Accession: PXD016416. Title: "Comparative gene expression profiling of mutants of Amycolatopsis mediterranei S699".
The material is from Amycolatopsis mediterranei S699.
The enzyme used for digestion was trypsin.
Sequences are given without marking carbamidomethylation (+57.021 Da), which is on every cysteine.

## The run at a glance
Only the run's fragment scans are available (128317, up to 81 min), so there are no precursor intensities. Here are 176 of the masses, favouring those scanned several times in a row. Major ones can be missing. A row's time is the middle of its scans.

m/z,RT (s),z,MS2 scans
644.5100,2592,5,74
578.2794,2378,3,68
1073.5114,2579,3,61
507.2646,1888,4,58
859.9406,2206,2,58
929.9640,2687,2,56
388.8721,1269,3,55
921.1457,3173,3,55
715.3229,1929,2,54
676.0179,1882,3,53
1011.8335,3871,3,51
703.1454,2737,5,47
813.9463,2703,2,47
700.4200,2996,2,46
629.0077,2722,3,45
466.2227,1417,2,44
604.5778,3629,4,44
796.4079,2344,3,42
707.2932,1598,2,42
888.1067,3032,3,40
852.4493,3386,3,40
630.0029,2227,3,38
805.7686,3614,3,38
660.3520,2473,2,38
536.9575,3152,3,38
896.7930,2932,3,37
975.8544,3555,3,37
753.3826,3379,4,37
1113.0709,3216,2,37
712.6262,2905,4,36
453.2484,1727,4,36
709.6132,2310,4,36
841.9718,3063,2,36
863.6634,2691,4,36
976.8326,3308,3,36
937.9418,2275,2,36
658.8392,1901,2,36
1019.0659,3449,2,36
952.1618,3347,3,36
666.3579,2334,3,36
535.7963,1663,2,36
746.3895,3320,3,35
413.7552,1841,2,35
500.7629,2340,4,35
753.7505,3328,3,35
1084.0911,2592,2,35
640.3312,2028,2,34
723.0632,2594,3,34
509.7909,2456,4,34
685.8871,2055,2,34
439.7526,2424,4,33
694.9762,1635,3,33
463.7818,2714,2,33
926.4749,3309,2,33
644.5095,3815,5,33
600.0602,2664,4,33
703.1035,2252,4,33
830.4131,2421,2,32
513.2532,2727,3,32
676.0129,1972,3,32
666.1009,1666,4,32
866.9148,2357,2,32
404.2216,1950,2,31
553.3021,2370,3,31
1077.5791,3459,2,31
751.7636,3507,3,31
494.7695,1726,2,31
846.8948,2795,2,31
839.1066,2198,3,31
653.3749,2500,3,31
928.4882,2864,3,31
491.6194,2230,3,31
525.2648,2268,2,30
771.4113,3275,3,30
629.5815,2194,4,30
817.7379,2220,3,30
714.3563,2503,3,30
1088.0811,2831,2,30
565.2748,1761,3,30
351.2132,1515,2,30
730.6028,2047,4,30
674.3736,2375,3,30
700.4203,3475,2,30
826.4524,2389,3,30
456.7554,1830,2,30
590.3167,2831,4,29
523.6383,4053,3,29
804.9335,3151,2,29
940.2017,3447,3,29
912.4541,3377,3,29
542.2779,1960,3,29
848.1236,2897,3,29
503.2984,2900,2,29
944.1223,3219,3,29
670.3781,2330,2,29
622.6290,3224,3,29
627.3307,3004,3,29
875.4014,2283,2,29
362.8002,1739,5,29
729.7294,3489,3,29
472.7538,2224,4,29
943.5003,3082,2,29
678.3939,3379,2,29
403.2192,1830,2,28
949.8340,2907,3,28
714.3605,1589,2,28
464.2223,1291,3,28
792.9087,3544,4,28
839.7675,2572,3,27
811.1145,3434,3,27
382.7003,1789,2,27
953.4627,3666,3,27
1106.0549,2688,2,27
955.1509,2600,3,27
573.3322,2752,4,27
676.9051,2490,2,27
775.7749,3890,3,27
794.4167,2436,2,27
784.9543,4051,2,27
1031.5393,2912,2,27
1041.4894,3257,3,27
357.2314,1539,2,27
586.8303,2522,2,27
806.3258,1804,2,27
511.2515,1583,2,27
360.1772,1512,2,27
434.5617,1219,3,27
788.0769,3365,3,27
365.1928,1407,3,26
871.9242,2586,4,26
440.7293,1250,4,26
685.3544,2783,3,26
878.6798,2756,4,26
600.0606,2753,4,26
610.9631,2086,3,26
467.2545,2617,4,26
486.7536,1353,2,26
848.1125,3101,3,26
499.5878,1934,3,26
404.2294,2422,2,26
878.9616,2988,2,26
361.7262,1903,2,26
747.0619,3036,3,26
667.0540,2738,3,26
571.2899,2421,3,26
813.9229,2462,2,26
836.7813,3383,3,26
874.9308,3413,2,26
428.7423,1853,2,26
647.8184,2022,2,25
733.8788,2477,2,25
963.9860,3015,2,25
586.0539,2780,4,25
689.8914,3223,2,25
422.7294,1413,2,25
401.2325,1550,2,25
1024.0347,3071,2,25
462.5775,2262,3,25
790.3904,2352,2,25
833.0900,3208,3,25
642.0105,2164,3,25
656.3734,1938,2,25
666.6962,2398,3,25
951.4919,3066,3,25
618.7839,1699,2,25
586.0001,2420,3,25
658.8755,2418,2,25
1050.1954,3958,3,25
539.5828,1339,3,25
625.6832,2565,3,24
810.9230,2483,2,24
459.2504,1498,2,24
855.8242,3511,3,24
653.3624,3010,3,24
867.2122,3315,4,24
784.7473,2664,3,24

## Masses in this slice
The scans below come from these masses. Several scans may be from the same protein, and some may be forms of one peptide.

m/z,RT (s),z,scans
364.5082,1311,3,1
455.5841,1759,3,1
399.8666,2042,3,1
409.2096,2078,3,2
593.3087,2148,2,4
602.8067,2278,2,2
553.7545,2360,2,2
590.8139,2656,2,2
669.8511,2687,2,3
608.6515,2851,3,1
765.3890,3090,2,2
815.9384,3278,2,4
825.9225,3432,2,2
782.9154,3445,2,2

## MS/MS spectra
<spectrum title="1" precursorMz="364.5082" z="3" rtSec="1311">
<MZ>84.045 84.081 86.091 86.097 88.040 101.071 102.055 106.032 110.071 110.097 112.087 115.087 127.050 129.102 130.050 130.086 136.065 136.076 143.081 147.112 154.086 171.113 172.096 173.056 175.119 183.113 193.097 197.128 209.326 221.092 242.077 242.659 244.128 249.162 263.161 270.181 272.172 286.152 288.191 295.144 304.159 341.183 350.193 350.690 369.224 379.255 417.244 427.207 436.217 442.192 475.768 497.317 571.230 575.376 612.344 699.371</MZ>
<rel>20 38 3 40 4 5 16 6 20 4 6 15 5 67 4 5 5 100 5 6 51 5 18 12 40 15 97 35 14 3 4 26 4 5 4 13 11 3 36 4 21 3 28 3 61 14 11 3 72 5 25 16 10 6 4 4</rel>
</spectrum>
Peptide: GYGDSDKPPR
Match confidence: 99%
Source protein: Alpha/beta hydrolase (RAM_45275, A0A9R0P789)
Fragment ions:
mz,ion
84.081,imm(K-NH3)
88.040,imm(D)
112.087,imm(R-NH3)
136.076,imm(Y)
173.056,int. GD
175.119,y1
193.097,a2
221.092,b2
244.128,int. DK
249.162,y4 2+
272.172,y2
341.183,int. DKP
350.193,y6 2+
369.224,y3
427.207,y8-H2O 2+
436.217,y8 2+
497.317,y4
612.344,y5

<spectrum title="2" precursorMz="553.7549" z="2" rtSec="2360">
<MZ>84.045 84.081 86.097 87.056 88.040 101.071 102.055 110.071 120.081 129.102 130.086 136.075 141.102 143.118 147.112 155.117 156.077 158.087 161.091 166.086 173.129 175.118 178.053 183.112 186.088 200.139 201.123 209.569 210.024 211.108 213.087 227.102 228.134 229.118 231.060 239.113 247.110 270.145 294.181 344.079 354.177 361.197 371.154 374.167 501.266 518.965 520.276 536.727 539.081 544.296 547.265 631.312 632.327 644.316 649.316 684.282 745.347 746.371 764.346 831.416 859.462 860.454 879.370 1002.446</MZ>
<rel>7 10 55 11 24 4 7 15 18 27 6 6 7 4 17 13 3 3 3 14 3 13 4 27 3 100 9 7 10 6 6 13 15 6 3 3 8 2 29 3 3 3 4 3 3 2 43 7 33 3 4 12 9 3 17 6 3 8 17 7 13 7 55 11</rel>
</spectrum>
Peptide: NLDDEPEFK
Match confidence: 99%
Source protein: 6-carboxy-5,6,7,8-tetrahydropterin synthase (RAM_42885, A0A9R0P684)
Fragment ions:
mz,ion
84.045,imm(E-H2O)
84.081,imm(K-NH3)
86.097,imm(L/I)
87.056,a1
88.040,imm(D)
102.055,imm(E)
120.081,imm(F)
129.102,y1-H2O
130.086,y1-NH3
147.112,y1
200.139,a2
201.123,int. LD-CO
211.108,b2-NH3
227.102,int. EP
228.134,b2
229.118,int. LD
231.060,int. DD
294.181,y2
374.167,y6-NH3 2+
520.276,y4
631.312,y5-H2O
649.316,y5
684.282,b6
764.346,y6
879.370,y7

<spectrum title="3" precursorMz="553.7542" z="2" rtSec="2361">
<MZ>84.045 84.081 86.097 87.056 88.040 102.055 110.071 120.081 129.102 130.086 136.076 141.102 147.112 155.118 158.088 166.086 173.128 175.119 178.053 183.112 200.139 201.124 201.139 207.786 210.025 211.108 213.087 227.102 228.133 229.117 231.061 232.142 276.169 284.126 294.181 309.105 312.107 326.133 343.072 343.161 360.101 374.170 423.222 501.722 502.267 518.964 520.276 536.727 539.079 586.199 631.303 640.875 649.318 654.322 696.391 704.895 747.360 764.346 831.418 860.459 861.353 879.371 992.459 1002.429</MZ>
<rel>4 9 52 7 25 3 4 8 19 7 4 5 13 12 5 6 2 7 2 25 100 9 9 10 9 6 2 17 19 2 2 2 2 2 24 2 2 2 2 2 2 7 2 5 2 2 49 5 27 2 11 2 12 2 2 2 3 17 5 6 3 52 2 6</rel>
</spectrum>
The same precursor as scan 2 and at about the same time. Recurring here: that scan's b2, y1, y2, y4, y5, y6 and y7.
Peptide: NLDDEPEFK
Match confidence: 99%
Source protein: 6-carboxy-5,6,7,8-tetrahydropterin synthase (RAM_42885, A0A9R0P684)
Fragment ions:
mz,ion
84.045,imm(E-H2O)
84.081,imm(K-NH3)
86.097,imm(L/I)
87.056,a1
88.040,imm(D)
102.055,imm(E)
120.081,imm(F)
129.102,y1-H2O
130.086,y1-NH3
147.112,y1
200.139,a2
201.124,int. LD-CO
211.108,b2-NH3
227.102,int. EP
228.133,b2
229.117,int. LD
231.061,int. DD
276.169,y2-H2O
294.181,y2
326.133,b3-NH3
343.161,b3
360.101,int. DDE
374.170,int. PEF
423.222,y3
502.267,y4-H2O
520.276,y4
631.303,y5-H2O
649.318,y5
764.346,y6
861.353,y7-H2O
879.371,y7
992.459,y8

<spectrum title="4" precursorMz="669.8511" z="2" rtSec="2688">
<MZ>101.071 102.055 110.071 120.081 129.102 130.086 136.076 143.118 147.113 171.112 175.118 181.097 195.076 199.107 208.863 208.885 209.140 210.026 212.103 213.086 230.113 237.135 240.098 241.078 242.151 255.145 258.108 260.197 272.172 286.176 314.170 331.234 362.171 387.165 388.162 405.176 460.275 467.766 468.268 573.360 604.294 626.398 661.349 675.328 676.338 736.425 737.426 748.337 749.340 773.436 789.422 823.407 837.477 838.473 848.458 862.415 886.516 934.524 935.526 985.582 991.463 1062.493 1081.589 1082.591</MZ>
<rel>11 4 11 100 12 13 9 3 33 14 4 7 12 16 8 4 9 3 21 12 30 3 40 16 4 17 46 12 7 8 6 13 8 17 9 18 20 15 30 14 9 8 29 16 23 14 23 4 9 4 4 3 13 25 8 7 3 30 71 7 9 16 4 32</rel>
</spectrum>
Peptide: QEFPTYIEAIK
Match confidence: 99%
Source protein: PE domain-containing protein (RAM_26680, A0A9R0UAJ3)
Fragment ions:
mz,ion
101.071,a1
102.055,imm(E)
120.081,imm(F)
129.102,y1-H2O
130.086,y1-NH3
136.076,imm(Y)
147.113,y1
171.112,int. PT-CO
181.097,int. PT-H2O
199.107,int. PT
230.113,a2
240.098,b2-H2O
241.078,b2-NH3
258.108,b2
260.197,y2
314.170,int. IEA
331.234,y3
362.171,int. PTY
387.165,b3-H2O
405.176,b3
460.275,y4
467.766,y8 2+
573.360,y5
604.294,int. PTYIE
736.425,y6
748.337,b6-H2O
837.477,y7
934.524,y8
1081.589,y9

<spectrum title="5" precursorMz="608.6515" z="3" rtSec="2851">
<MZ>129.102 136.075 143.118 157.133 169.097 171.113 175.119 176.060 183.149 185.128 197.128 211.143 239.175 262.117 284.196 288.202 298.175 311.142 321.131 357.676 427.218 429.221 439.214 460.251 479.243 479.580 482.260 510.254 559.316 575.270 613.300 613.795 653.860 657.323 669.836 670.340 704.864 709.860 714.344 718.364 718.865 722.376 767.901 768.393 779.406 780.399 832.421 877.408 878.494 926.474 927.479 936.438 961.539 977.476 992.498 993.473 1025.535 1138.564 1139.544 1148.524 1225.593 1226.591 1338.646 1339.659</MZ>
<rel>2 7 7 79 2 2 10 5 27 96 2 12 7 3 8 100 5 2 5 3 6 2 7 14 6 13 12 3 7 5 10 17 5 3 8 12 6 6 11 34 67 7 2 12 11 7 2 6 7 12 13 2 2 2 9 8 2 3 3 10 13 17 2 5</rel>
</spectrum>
Peptide: unidentified

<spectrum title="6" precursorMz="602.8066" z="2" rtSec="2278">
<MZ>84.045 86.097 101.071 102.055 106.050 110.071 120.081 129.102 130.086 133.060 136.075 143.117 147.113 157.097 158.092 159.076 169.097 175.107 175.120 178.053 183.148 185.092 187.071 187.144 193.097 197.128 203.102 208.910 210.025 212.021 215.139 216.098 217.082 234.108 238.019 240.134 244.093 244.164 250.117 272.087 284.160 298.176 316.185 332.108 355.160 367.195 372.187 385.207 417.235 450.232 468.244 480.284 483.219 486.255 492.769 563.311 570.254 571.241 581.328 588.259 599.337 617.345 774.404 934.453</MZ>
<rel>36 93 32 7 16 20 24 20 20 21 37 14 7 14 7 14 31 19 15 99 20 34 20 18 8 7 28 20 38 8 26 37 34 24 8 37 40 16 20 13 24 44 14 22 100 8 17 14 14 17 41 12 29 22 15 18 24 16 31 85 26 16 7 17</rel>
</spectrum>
Peptide: TTLTSLPAADQS
Match confidence: 99%
Source protein: PE domain-containing protein (RAM_26680, A0A9R0UAJ3)
Fragment ions:
mz,ion
84.045,imm(Q-NH3)
86.097,imm(L/I)
101.071,imm(Q)
106.050,y1
175.107,a2
185.092,b2-H2O
203.102,b2
216.098,y2-H2O
217.082,y2-NH3
234.108,y2
240.134,int. PAA
298.176,b3-H2O
316.185,b3
332.108,y3-NH3
355.160,int. PAAD
417.235,b4
483.219,int. PAADQ
486.255,b5-H2O
570.254,y6-H2O
588.259,y6
599.337,b6-H2O
617.345,b6

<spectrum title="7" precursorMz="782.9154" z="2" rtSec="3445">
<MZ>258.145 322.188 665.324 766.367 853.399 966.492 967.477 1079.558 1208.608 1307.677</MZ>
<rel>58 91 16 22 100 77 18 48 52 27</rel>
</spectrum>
Peptide: SAVVELLSTIDDFR
Match confidence: 99%
Source protein: Fur family transcriptional regulator (RAM_33910, A0A9R0UC04)
Fragment ions:
mz,ion
258.145,b3
322.188,y2
665.324,y5
766.367,y6
853.399,y7
966.492,y8
1079.558,y9
1208.608,y10
1307.677,y11

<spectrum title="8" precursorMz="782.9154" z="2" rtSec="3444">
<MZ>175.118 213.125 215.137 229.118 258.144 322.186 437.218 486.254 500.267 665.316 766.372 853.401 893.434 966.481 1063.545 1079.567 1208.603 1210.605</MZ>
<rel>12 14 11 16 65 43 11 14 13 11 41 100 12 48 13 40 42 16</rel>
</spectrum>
The same precursor as scan 7 and at about the same time. The peaks in common include scan 7's b3, y2, y5, y6, y7, y8, y9 and y10.
Peptide: SAVVELLSTIDDFR
Match confidence: 99%
Source protein: Fur family transcriptional regulator (RAM_33910, A0A9R0UC04)
Fragment ions:
mz,ion
175.118,y1
215.137,int. TI
229.118,int. VE
258.144,b3
322.186,y2
437.218,y3
486.254,b5
665.316,y5
766.372,y6
853.401,y7
966.481,y8
1079.567,y9
1208.603,y10

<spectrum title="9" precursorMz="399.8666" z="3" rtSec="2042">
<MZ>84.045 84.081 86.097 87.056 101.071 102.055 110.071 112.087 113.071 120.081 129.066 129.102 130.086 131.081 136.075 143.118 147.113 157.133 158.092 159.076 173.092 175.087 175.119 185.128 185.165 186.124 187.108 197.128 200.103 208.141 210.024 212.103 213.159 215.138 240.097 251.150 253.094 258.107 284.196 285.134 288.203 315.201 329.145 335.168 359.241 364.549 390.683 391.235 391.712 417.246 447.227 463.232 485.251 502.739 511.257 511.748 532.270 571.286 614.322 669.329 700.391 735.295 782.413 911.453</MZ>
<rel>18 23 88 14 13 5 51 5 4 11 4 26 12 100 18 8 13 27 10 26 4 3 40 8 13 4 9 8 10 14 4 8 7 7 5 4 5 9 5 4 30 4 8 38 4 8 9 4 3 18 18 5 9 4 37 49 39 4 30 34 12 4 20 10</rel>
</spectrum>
Peptide: SAQELHDELR
Match confidence: 99%
Source protein: Fur family transcriptional regulator (RAM_33910, A0A9R0UC04)
Fragment ions:
mz,ion
84.045,imm(E-H2O)
86.097,imm(L/I)
101.071,imm(Q)
102.055,imm(E)
110.071,imm(H)
112.087,imm(R-NH3)
131.081,a2
158.092,y1-NH3
159.076,b2
175.119,y1
200.103,int. AQ
240.097,int. QE-H2O
251.150,int. LH
253.094,int. HD
258.107,int. QE
288.203,y2
329.145,int. AQE
335.168,y5 2+
391.712,y6 2+
417.246,y3
447.227,y7-H2O 2+
511.257,b5-H2O
511.748,y8-NH3 2+
532.270,y4
669.329,y5
782.413,y6
911.453,y7

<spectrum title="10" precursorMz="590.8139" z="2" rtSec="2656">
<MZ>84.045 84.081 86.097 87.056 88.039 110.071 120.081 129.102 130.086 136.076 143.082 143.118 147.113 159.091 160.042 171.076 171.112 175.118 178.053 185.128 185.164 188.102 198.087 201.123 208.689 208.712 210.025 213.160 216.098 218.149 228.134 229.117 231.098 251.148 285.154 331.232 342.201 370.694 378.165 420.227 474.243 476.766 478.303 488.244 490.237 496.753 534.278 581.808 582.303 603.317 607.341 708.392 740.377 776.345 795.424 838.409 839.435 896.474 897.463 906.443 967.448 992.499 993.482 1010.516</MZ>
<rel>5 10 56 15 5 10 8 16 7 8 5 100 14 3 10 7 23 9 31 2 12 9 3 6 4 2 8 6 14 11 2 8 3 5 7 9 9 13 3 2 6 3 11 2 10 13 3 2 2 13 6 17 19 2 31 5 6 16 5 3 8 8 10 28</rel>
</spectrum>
Peptide: GINTSTEFLAK
Match confidence: 99%
Source protein: 6-carboxy-5,6,7,8-tetrahydropterin synthase (RAM_42885, A0A9R0P684)
Fragment ions:
mz,ion
84.045,imm(E-H2O)
84.081,imm(K-NH3)
86.097,imm(L/I)
87.056,imm(N)
120.081,imm(F)
129.102,y1-H2O
130.086,y1-NH3
143.118,a2
147.113,y1
171.112,b2
185.128,int. LA
188.102,int. NT-CO
198.087,int. NT-H2O
201.123,y2-NH3
216.098,int. NT
218.149,y2
228.134,int. IN
231.098,int. TE
285.154,b3
331.232,y3
378.165,int. TEF
478.303,y4
496.753,y9-H2O 2+
581.808,p-H2O 2+
582.303,p-NH3 2+
607.341,y5
708.392,y6
795.424,y7
896.474,y8
992.499,y9-H2O
993.482,y9-NH3
1010.516,y9

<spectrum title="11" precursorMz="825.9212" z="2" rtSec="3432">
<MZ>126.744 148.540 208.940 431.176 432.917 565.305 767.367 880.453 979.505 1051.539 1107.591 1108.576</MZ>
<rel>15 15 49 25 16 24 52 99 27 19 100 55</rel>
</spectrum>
Peptide: ATEELGAVLSDLNYR
Match confidence: 90%
Source protein: 6-carboxy-5,6,7,8-tetrahydropterin synthase (RAM_42885, A0A9R0P684)
Fragment ions:
mz,ion
431.176,b4
565.305,y4
767.367,y6
880.453,y7
979.505,y8
1107.591,y10

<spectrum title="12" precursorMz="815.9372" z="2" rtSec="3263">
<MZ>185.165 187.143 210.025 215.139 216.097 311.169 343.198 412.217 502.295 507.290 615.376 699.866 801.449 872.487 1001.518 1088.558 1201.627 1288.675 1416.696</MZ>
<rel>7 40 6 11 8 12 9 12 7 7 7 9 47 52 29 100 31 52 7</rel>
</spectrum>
Peptide: TLQSLSEAGEIDVLR
Match confidence: 99%
Source protein: Fur family transcriptional regulator (RAM_33910, A0A9R0UC04)
Fragment ions:
mz,ion
187.143,a2
215.139,b2
216.097,int. QS
343.198,b3
412.217,b4-H2O
502.295,y4
615.376,y5
699.866,y13-H2O 2+
801.449,y7
872.487,y8
1001.518,y9
1088.558,y10
1201.627,y11
1288.675,y12

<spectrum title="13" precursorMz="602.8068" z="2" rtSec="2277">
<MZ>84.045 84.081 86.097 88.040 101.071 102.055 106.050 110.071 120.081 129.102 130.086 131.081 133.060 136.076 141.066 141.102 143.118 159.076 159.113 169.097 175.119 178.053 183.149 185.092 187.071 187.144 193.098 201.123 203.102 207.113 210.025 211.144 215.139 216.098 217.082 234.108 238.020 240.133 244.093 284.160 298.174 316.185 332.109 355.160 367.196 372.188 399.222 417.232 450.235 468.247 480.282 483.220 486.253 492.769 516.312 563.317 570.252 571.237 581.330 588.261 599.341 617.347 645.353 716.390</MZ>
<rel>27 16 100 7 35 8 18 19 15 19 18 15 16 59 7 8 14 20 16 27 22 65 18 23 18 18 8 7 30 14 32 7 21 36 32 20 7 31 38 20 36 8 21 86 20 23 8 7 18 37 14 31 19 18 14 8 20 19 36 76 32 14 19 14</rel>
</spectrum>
Same precursor as scan 6 and at about the same time. The peaks in common include that scan's b2, b3, b4, b6, y1, y2 and y6.
Peptide: TTLTSLPAADQS
Match confidence: 99%
Source protein: PE domain-containing protein (RAM_26680, A0A9R0UAJ3)
Fragment ions:
mz,ion
84.045,imm(Q-NH3)
86.097,imm(L/I)
88.040,y1-H2O
101.071,imm(Q)
106.050,y1
185.092,b2-H2O
203.102,b2
216.098,y2-H2O
217.082,y2-NH3
234.108,y2
240.133,int. PAA
298.174,b3-H2O
316.185,b3
332.109,y3-NH3
355.160,int. PAAD
399.222,b4-H2O
417.232,b4
483.220,int. PAADQ
486.253,b5-H2O
570.252,y6-H2O
571.237,y6-NH3
588.261,y6
599.341,b6-H2O
617.347,b6

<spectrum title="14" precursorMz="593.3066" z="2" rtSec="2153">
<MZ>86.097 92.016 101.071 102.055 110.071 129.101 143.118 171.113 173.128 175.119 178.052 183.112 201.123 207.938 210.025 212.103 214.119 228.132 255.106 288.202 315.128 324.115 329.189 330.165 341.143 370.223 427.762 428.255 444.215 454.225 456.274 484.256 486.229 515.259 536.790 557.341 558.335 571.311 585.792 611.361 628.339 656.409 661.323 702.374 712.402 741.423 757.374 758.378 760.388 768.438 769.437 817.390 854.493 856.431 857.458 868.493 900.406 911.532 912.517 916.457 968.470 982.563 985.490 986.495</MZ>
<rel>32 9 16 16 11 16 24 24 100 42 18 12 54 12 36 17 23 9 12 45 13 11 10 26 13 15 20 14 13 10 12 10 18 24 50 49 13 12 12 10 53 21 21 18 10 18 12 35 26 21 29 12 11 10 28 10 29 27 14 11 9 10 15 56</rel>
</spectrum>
Peptide: TVEVEGPAVER
Match confidence: 99%
Source protein: Fur family transcriptional regulator (RAM_33910, A0A9R0UC04)
Fragment ions:
mz,ion
102.055,imm(E)
173.128,a2
175.119,y1
183.112,b2-H2O
201.123,b2
330.165,b3
571.311,y5
628.339,y6
757.374,y7
968.470,y9-NH3
985.490,y9

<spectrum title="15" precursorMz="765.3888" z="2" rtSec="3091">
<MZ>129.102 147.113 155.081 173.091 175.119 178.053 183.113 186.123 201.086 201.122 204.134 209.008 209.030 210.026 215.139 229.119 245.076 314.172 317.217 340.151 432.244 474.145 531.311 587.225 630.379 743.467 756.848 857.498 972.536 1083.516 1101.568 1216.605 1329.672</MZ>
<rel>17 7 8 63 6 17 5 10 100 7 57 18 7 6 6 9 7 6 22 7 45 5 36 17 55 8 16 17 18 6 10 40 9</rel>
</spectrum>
Peptide: AELDEDNIVVDIGK
Match confidence: 99%
Source protein: 6-carboxy-5,6,7,8-tetrahydropterin synthase (RAM_42885, A0A9R0P684)
Fragment ions:
mz,ion
129.102,y1-H2O
147.113,y1
173.091,a2
186.123,y2-H2O
201.086,b2
201.122,int. LD-CO
204.134,y2
229.119,int. LD
245.076,int. DE
314.172,b3
317.217,y3
432.244,y4
474.145,int. DEDN
531.311,y5
630.379,y6
743.467,y7
857.498,y8
972.536,y9
1101.568,y10
1216.605,y11
1329.672,y12

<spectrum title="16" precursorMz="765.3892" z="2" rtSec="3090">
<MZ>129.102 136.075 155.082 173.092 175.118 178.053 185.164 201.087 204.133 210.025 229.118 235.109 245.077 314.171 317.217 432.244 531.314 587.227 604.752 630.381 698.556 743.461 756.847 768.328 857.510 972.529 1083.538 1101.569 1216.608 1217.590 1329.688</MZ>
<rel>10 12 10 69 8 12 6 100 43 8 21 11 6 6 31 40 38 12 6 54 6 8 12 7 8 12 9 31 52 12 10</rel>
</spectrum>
The same precursor as scan 15 and at about the same time. The peaks in common include that scan's y5, y6, y7, y8, y9, y10, y11 and y12.
Peptide: AELDEDNIVVDIGK
Match confidence: 99%
Source protein: 6-carboxy-5,6,7,8-tetrahydropterin synthase (RAM_42885, A0A9R0P684)
Fragment ions:
mz,ion
129.102,y1-H2O
173.092,a2
201.087,b2
204.133,y2
229.118,int. LD
245.077,int. DE
314.171,b3
317.217,y3
432.244,y4
531.314,y5
630.381,y6
743.461,y7
857.510,y8
972.529,y9
1101.569,y10
1216.608,y11
1329.688,y12

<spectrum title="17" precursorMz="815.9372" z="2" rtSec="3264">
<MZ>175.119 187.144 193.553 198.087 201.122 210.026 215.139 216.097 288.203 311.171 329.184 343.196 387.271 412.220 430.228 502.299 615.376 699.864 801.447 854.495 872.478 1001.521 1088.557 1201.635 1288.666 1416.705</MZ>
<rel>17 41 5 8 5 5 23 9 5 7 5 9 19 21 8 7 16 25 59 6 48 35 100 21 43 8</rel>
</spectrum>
Same precursor as scan 12 and at about the same time. The peaks in common include scan 12's y4, y5, y7, y8, y9, y10, y11 and y12.
Peptide: TLQSLSEAGEIDVLR
Match confidence: 99%
Source protein: Fur family transcriptional regulator (RAM_33910, A0A9R0UC04)
Fragment ions:
mz,ion
175.119,y1
187.144,a2
198.087,int. QS-H2O
201.122,int. SL
215.139,b2
216.097,int. QS
288.203,y2
311.171,int. LQS-H2O
329.184,int. LQS
343.196,b3
387.271,y3
412.220,b4-H2O
430.228,b4
502.299,y4
615.376,y5
699.864,y13-H2O 2+
801.447,y7
872.478,y8
1001.521,y9
1088.557,y10
1201.635,y11
1288.666,y12
1416.705,y13

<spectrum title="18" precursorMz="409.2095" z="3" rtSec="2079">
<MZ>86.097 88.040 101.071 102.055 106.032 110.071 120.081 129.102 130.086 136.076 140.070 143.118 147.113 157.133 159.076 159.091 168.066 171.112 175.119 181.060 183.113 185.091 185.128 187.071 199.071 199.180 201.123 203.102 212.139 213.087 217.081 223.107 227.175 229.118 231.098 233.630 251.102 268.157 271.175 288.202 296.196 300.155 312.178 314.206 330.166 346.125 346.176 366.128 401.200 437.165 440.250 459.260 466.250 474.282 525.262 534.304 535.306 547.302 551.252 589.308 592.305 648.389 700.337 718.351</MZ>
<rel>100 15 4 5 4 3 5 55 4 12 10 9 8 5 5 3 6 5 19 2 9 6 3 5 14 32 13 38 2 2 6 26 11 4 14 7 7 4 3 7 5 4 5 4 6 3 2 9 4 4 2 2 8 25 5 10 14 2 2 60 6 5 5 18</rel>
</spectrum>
Peptide: unknown

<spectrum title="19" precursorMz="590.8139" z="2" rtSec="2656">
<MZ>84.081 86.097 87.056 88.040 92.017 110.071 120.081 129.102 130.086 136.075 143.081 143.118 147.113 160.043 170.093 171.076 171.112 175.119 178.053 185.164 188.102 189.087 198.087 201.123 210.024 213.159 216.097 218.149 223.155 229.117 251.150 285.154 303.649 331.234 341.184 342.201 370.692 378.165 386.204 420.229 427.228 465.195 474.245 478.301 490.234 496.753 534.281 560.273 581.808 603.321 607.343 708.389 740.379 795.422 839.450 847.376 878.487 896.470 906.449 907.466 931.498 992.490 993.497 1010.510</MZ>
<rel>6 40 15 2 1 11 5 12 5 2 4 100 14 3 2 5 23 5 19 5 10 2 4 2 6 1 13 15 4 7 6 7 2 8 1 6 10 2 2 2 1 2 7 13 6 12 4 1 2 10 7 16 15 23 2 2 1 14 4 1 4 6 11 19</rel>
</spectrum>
The same precursor as scan 10 and at about the same time. The peaks in common include scan 10's y2, y3, y4, y5, y6, y7, y8 and y9.
Peptide: GINTSTEFLAK
Match confidence: 99%
Source protein: 6-carboxy-5,6,7,8-tetrahydropterin synthase (RAM_42885, A0A9R0P684)
Fragment ions:
mz,ion
84.081,imm(K-NH3)
86.097,imm(L/I)
87.056,imm(N)
120.081,imm(F)
129.102,y1-H2O
130.086,y1-NH3
143.118,a2
147.113,y1
171.076,int. TS-H2O
171.112,b2
188.102,int. NT-CO
189.087,int. TS
198.087,int. NT-H2O
201.123,y2-NH3
216.097,int. NT
218.149,y2
285.154,b3
331.234,y3
378.165,int. TEF
386.204,b4
465.195,int. STEF
478.301,y4
496.753,y9-H2O 2+
581.808,p-H2O 2+
607.343,y5
708.389,y6
795.422,y7
896.470,y8
1010.510,y9

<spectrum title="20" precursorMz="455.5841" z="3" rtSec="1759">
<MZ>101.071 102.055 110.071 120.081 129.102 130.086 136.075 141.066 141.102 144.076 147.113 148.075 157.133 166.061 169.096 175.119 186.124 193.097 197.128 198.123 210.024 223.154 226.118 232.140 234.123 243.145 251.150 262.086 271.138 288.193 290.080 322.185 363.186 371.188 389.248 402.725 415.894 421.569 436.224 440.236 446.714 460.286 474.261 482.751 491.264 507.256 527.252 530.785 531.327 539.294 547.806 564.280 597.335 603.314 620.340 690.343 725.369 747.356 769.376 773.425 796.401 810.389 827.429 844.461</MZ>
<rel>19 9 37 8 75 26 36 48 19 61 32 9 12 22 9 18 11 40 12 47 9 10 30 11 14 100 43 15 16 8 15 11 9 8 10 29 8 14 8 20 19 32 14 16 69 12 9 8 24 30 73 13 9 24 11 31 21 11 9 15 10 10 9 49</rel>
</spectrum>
Peptide: IADRLADAVHAGR
Match confidence: 55%
Source protein: 6-carboxy-5,6,7,8-tetrahydropterin synthase (RAM_42885, A0A9R0P684), if the peptide is right
Fragment ions:
mz,ion
110.071,imm(H)
157.133,a2
175.119,y1
232.140,y2
363.186,y7 2+
440.236,y4
539.294,y5
725.369,y7
796.401,y8

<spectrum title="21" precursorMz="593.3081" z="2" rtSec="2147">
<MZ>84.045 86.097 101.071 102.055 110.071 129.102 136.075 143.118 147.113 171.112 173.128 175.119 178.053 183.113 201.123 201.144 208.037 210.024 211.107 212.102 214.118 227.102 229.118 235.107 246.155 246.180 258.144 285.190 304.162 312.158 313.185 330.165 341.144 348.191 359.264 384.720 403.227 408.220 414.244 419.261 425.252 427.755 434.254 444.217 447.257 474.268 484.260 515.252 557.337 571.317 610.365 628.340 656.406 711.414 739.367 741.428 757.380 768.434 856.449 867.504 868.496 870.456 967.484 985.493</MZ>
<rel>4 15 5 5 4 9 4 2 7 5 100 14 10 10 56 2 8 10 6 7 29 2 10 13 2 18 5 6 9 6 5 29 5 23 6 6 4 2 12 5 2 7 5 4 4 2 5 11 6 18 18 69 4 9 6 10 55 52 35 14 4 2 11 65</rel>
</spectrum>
The same precursor as scan 14 and at about the same time. Recurring here: that scan's b2, b3, y1, y5, y6, y7 and y9.
Peptide: TVEVEGPAVER
Match confidence: 99%
Source protein: Fur family transcriptional regulator (RAM_33910, A0A9R0UC04)
Fragment ions:
mz,ion
84.045,imm(E-H2O)
102.055,imm(E)
143.118,int. AV-CO
171.112,int. AV
173.128,a2
175.119,y1
183.113,b2-H2O
201.123,b2
211.107,int. VE-H2O
229.118,int. VE
304.162,y2
312.158,b3-H2O
330.165,b3
403.227,y3
474.268,y4
571.317,y5
628.340,y6
739.367,y7-H2O
757.380,y7
856.449,y8
967.484,y9-H2O
985.493,y9

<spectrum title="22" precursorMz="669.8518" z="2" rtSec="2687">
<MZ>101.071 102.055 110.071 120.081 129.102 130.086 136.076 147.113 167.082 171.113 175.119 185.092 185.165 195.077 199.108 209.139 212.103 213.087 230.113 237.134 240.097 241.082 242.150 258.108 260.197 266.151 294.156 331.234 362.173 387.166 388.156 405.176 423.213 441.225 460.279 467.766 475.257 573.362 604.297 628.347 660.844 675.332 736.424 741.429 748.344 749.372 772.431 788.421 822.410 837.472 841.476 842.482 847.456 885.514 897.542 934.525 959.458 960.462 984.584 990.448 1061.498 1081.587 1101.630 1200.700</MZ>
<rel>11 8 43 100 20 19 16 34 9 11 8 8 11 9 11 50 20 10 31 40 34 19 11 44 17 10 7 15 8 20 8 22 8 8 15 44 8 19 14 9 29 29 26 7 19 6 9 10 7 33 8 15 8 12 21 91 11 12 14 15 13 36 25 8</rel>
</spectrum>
Same precursor as scan 4 and at about the same time. Shared peaks include scan 4's y3, y4, y5, y6, y7, y8, y8 2+ and y9.
Peptide: QEFPTYIEAIK
Match confidence: 99%
Source protein: PE domain-containing protein (RAM_26680, A0A9R0UAJ3)
Fragment ions:
mz,ion
101.071,a1
102.055,imm(E)
120.081,imm(F)
129.102,y1-H2O
130.086,y1-NH3
136.076,imm(Y)
147.113,y1
171.113,int. PT-CO
199.108,int. PT
230.113,a2
240.097,b2-H2O
241.082,b2-NH3
258.108,b2
260.197,y2
331.234,y3
362.173,int. PTY
387.166,b3-H2O
405.176,b3
460.279,y4
467.766,y8 2+
475.257,int. PTYI
573.362,y5
604.297,int. PTYIE
660.844,p-H2O 2+
675.332,int. PTYIEA
736.424,y6
837.472,y7
934.525,y8
990.448,b8-H2O
1061.498,b9-H2O
1081.587,y9
Looks chimeric with: HVGFPVALEGALK (2+), giving b2 237.134, b3 294.156, b4 441.225, y9 897.542, y11 1101.630, y12 1200.700

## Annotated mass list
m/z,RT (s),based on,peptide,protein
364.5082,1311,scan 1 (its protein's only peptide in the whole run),GYGDSDKPPR,Alpha/beta hydrolase (A0A9R0P789) (rests on one peptide)
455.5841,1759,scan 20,IADRLADAVHAGR (uncertain),"6-carboxy-5,6,7,8-tetrahydropterin synthase (A0A9R0P684), if the peptide is right"
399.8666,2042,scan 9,SAQELHDELR,Fur family transcriptional regulator (A0A9R0UC04)
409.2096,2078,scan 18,unknown,-
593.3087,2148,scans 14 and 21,TVEVEGPAVER,Fur family transcriptional regulator (A0A9R0UC04)
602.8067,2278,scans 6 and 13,TTLTSLPAADQS,PE domain-containing protein (A0A9R0UAJ3)
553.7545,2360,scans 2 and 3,NLDDEPEFK,"6-carboxy-5,6,7,8-tetrahydropterin synthase (A0A9R0P684)"
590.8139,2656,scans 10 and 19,GINTSTEFLAK,"6-carboxy-5,6,7,8-tetrahydropterin synthase (A0A9R0P684)"
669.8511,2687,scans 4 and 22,QEFPTYIEAIK,PE domain-containing protein (A0A9R0UAJ3)
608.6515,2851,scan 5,unknown,-
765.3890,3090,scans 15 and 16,AELDEDNIVVDIGK,"6-carboxy-5,6,7,8-tetrahydropterin synthase (A0A9R0P684)"
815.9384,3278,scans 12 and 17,TLQSLSEAGEIDVLR,Fur family transcriptional regulator (A0A9R0UC04)
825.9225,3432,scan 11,ATEELGAVLSDLNYR,"6-carboxy-5,6,7,8-tetrahydropterin synthase (A0A9R0P684)"
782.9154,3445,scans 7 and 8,SAVVELLSTIDDFR,Fur family transcriptional regulator (A0A9R0UC04)

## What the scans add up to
- Scans 2, 3, 10, 11, 15, 16 and 19: 4 peptides of 6-carboxy-5,6,7,8-tetrahydropterin synthase (RAM_42885, A0A9R0P684). These scans cover residues 41-89 of its 132 residues. Scan 20 may belong here too.
- Scans 4, 6, 13 and 22: 2 peptides of PE domain-containing protein (RAM_26680, A0A9R0UAJ3). These scans cover residues 119-129 and 144-155 of its 155 residues.
- Scans 7, 8, 9, 12, 14, 17 and 21: 4 peptides of Fur family transcriptional regulator (RAM_33910, A0A9R0UC04). These scans cover residues 22-45, 59-73 and 100-110 of its 137 residues.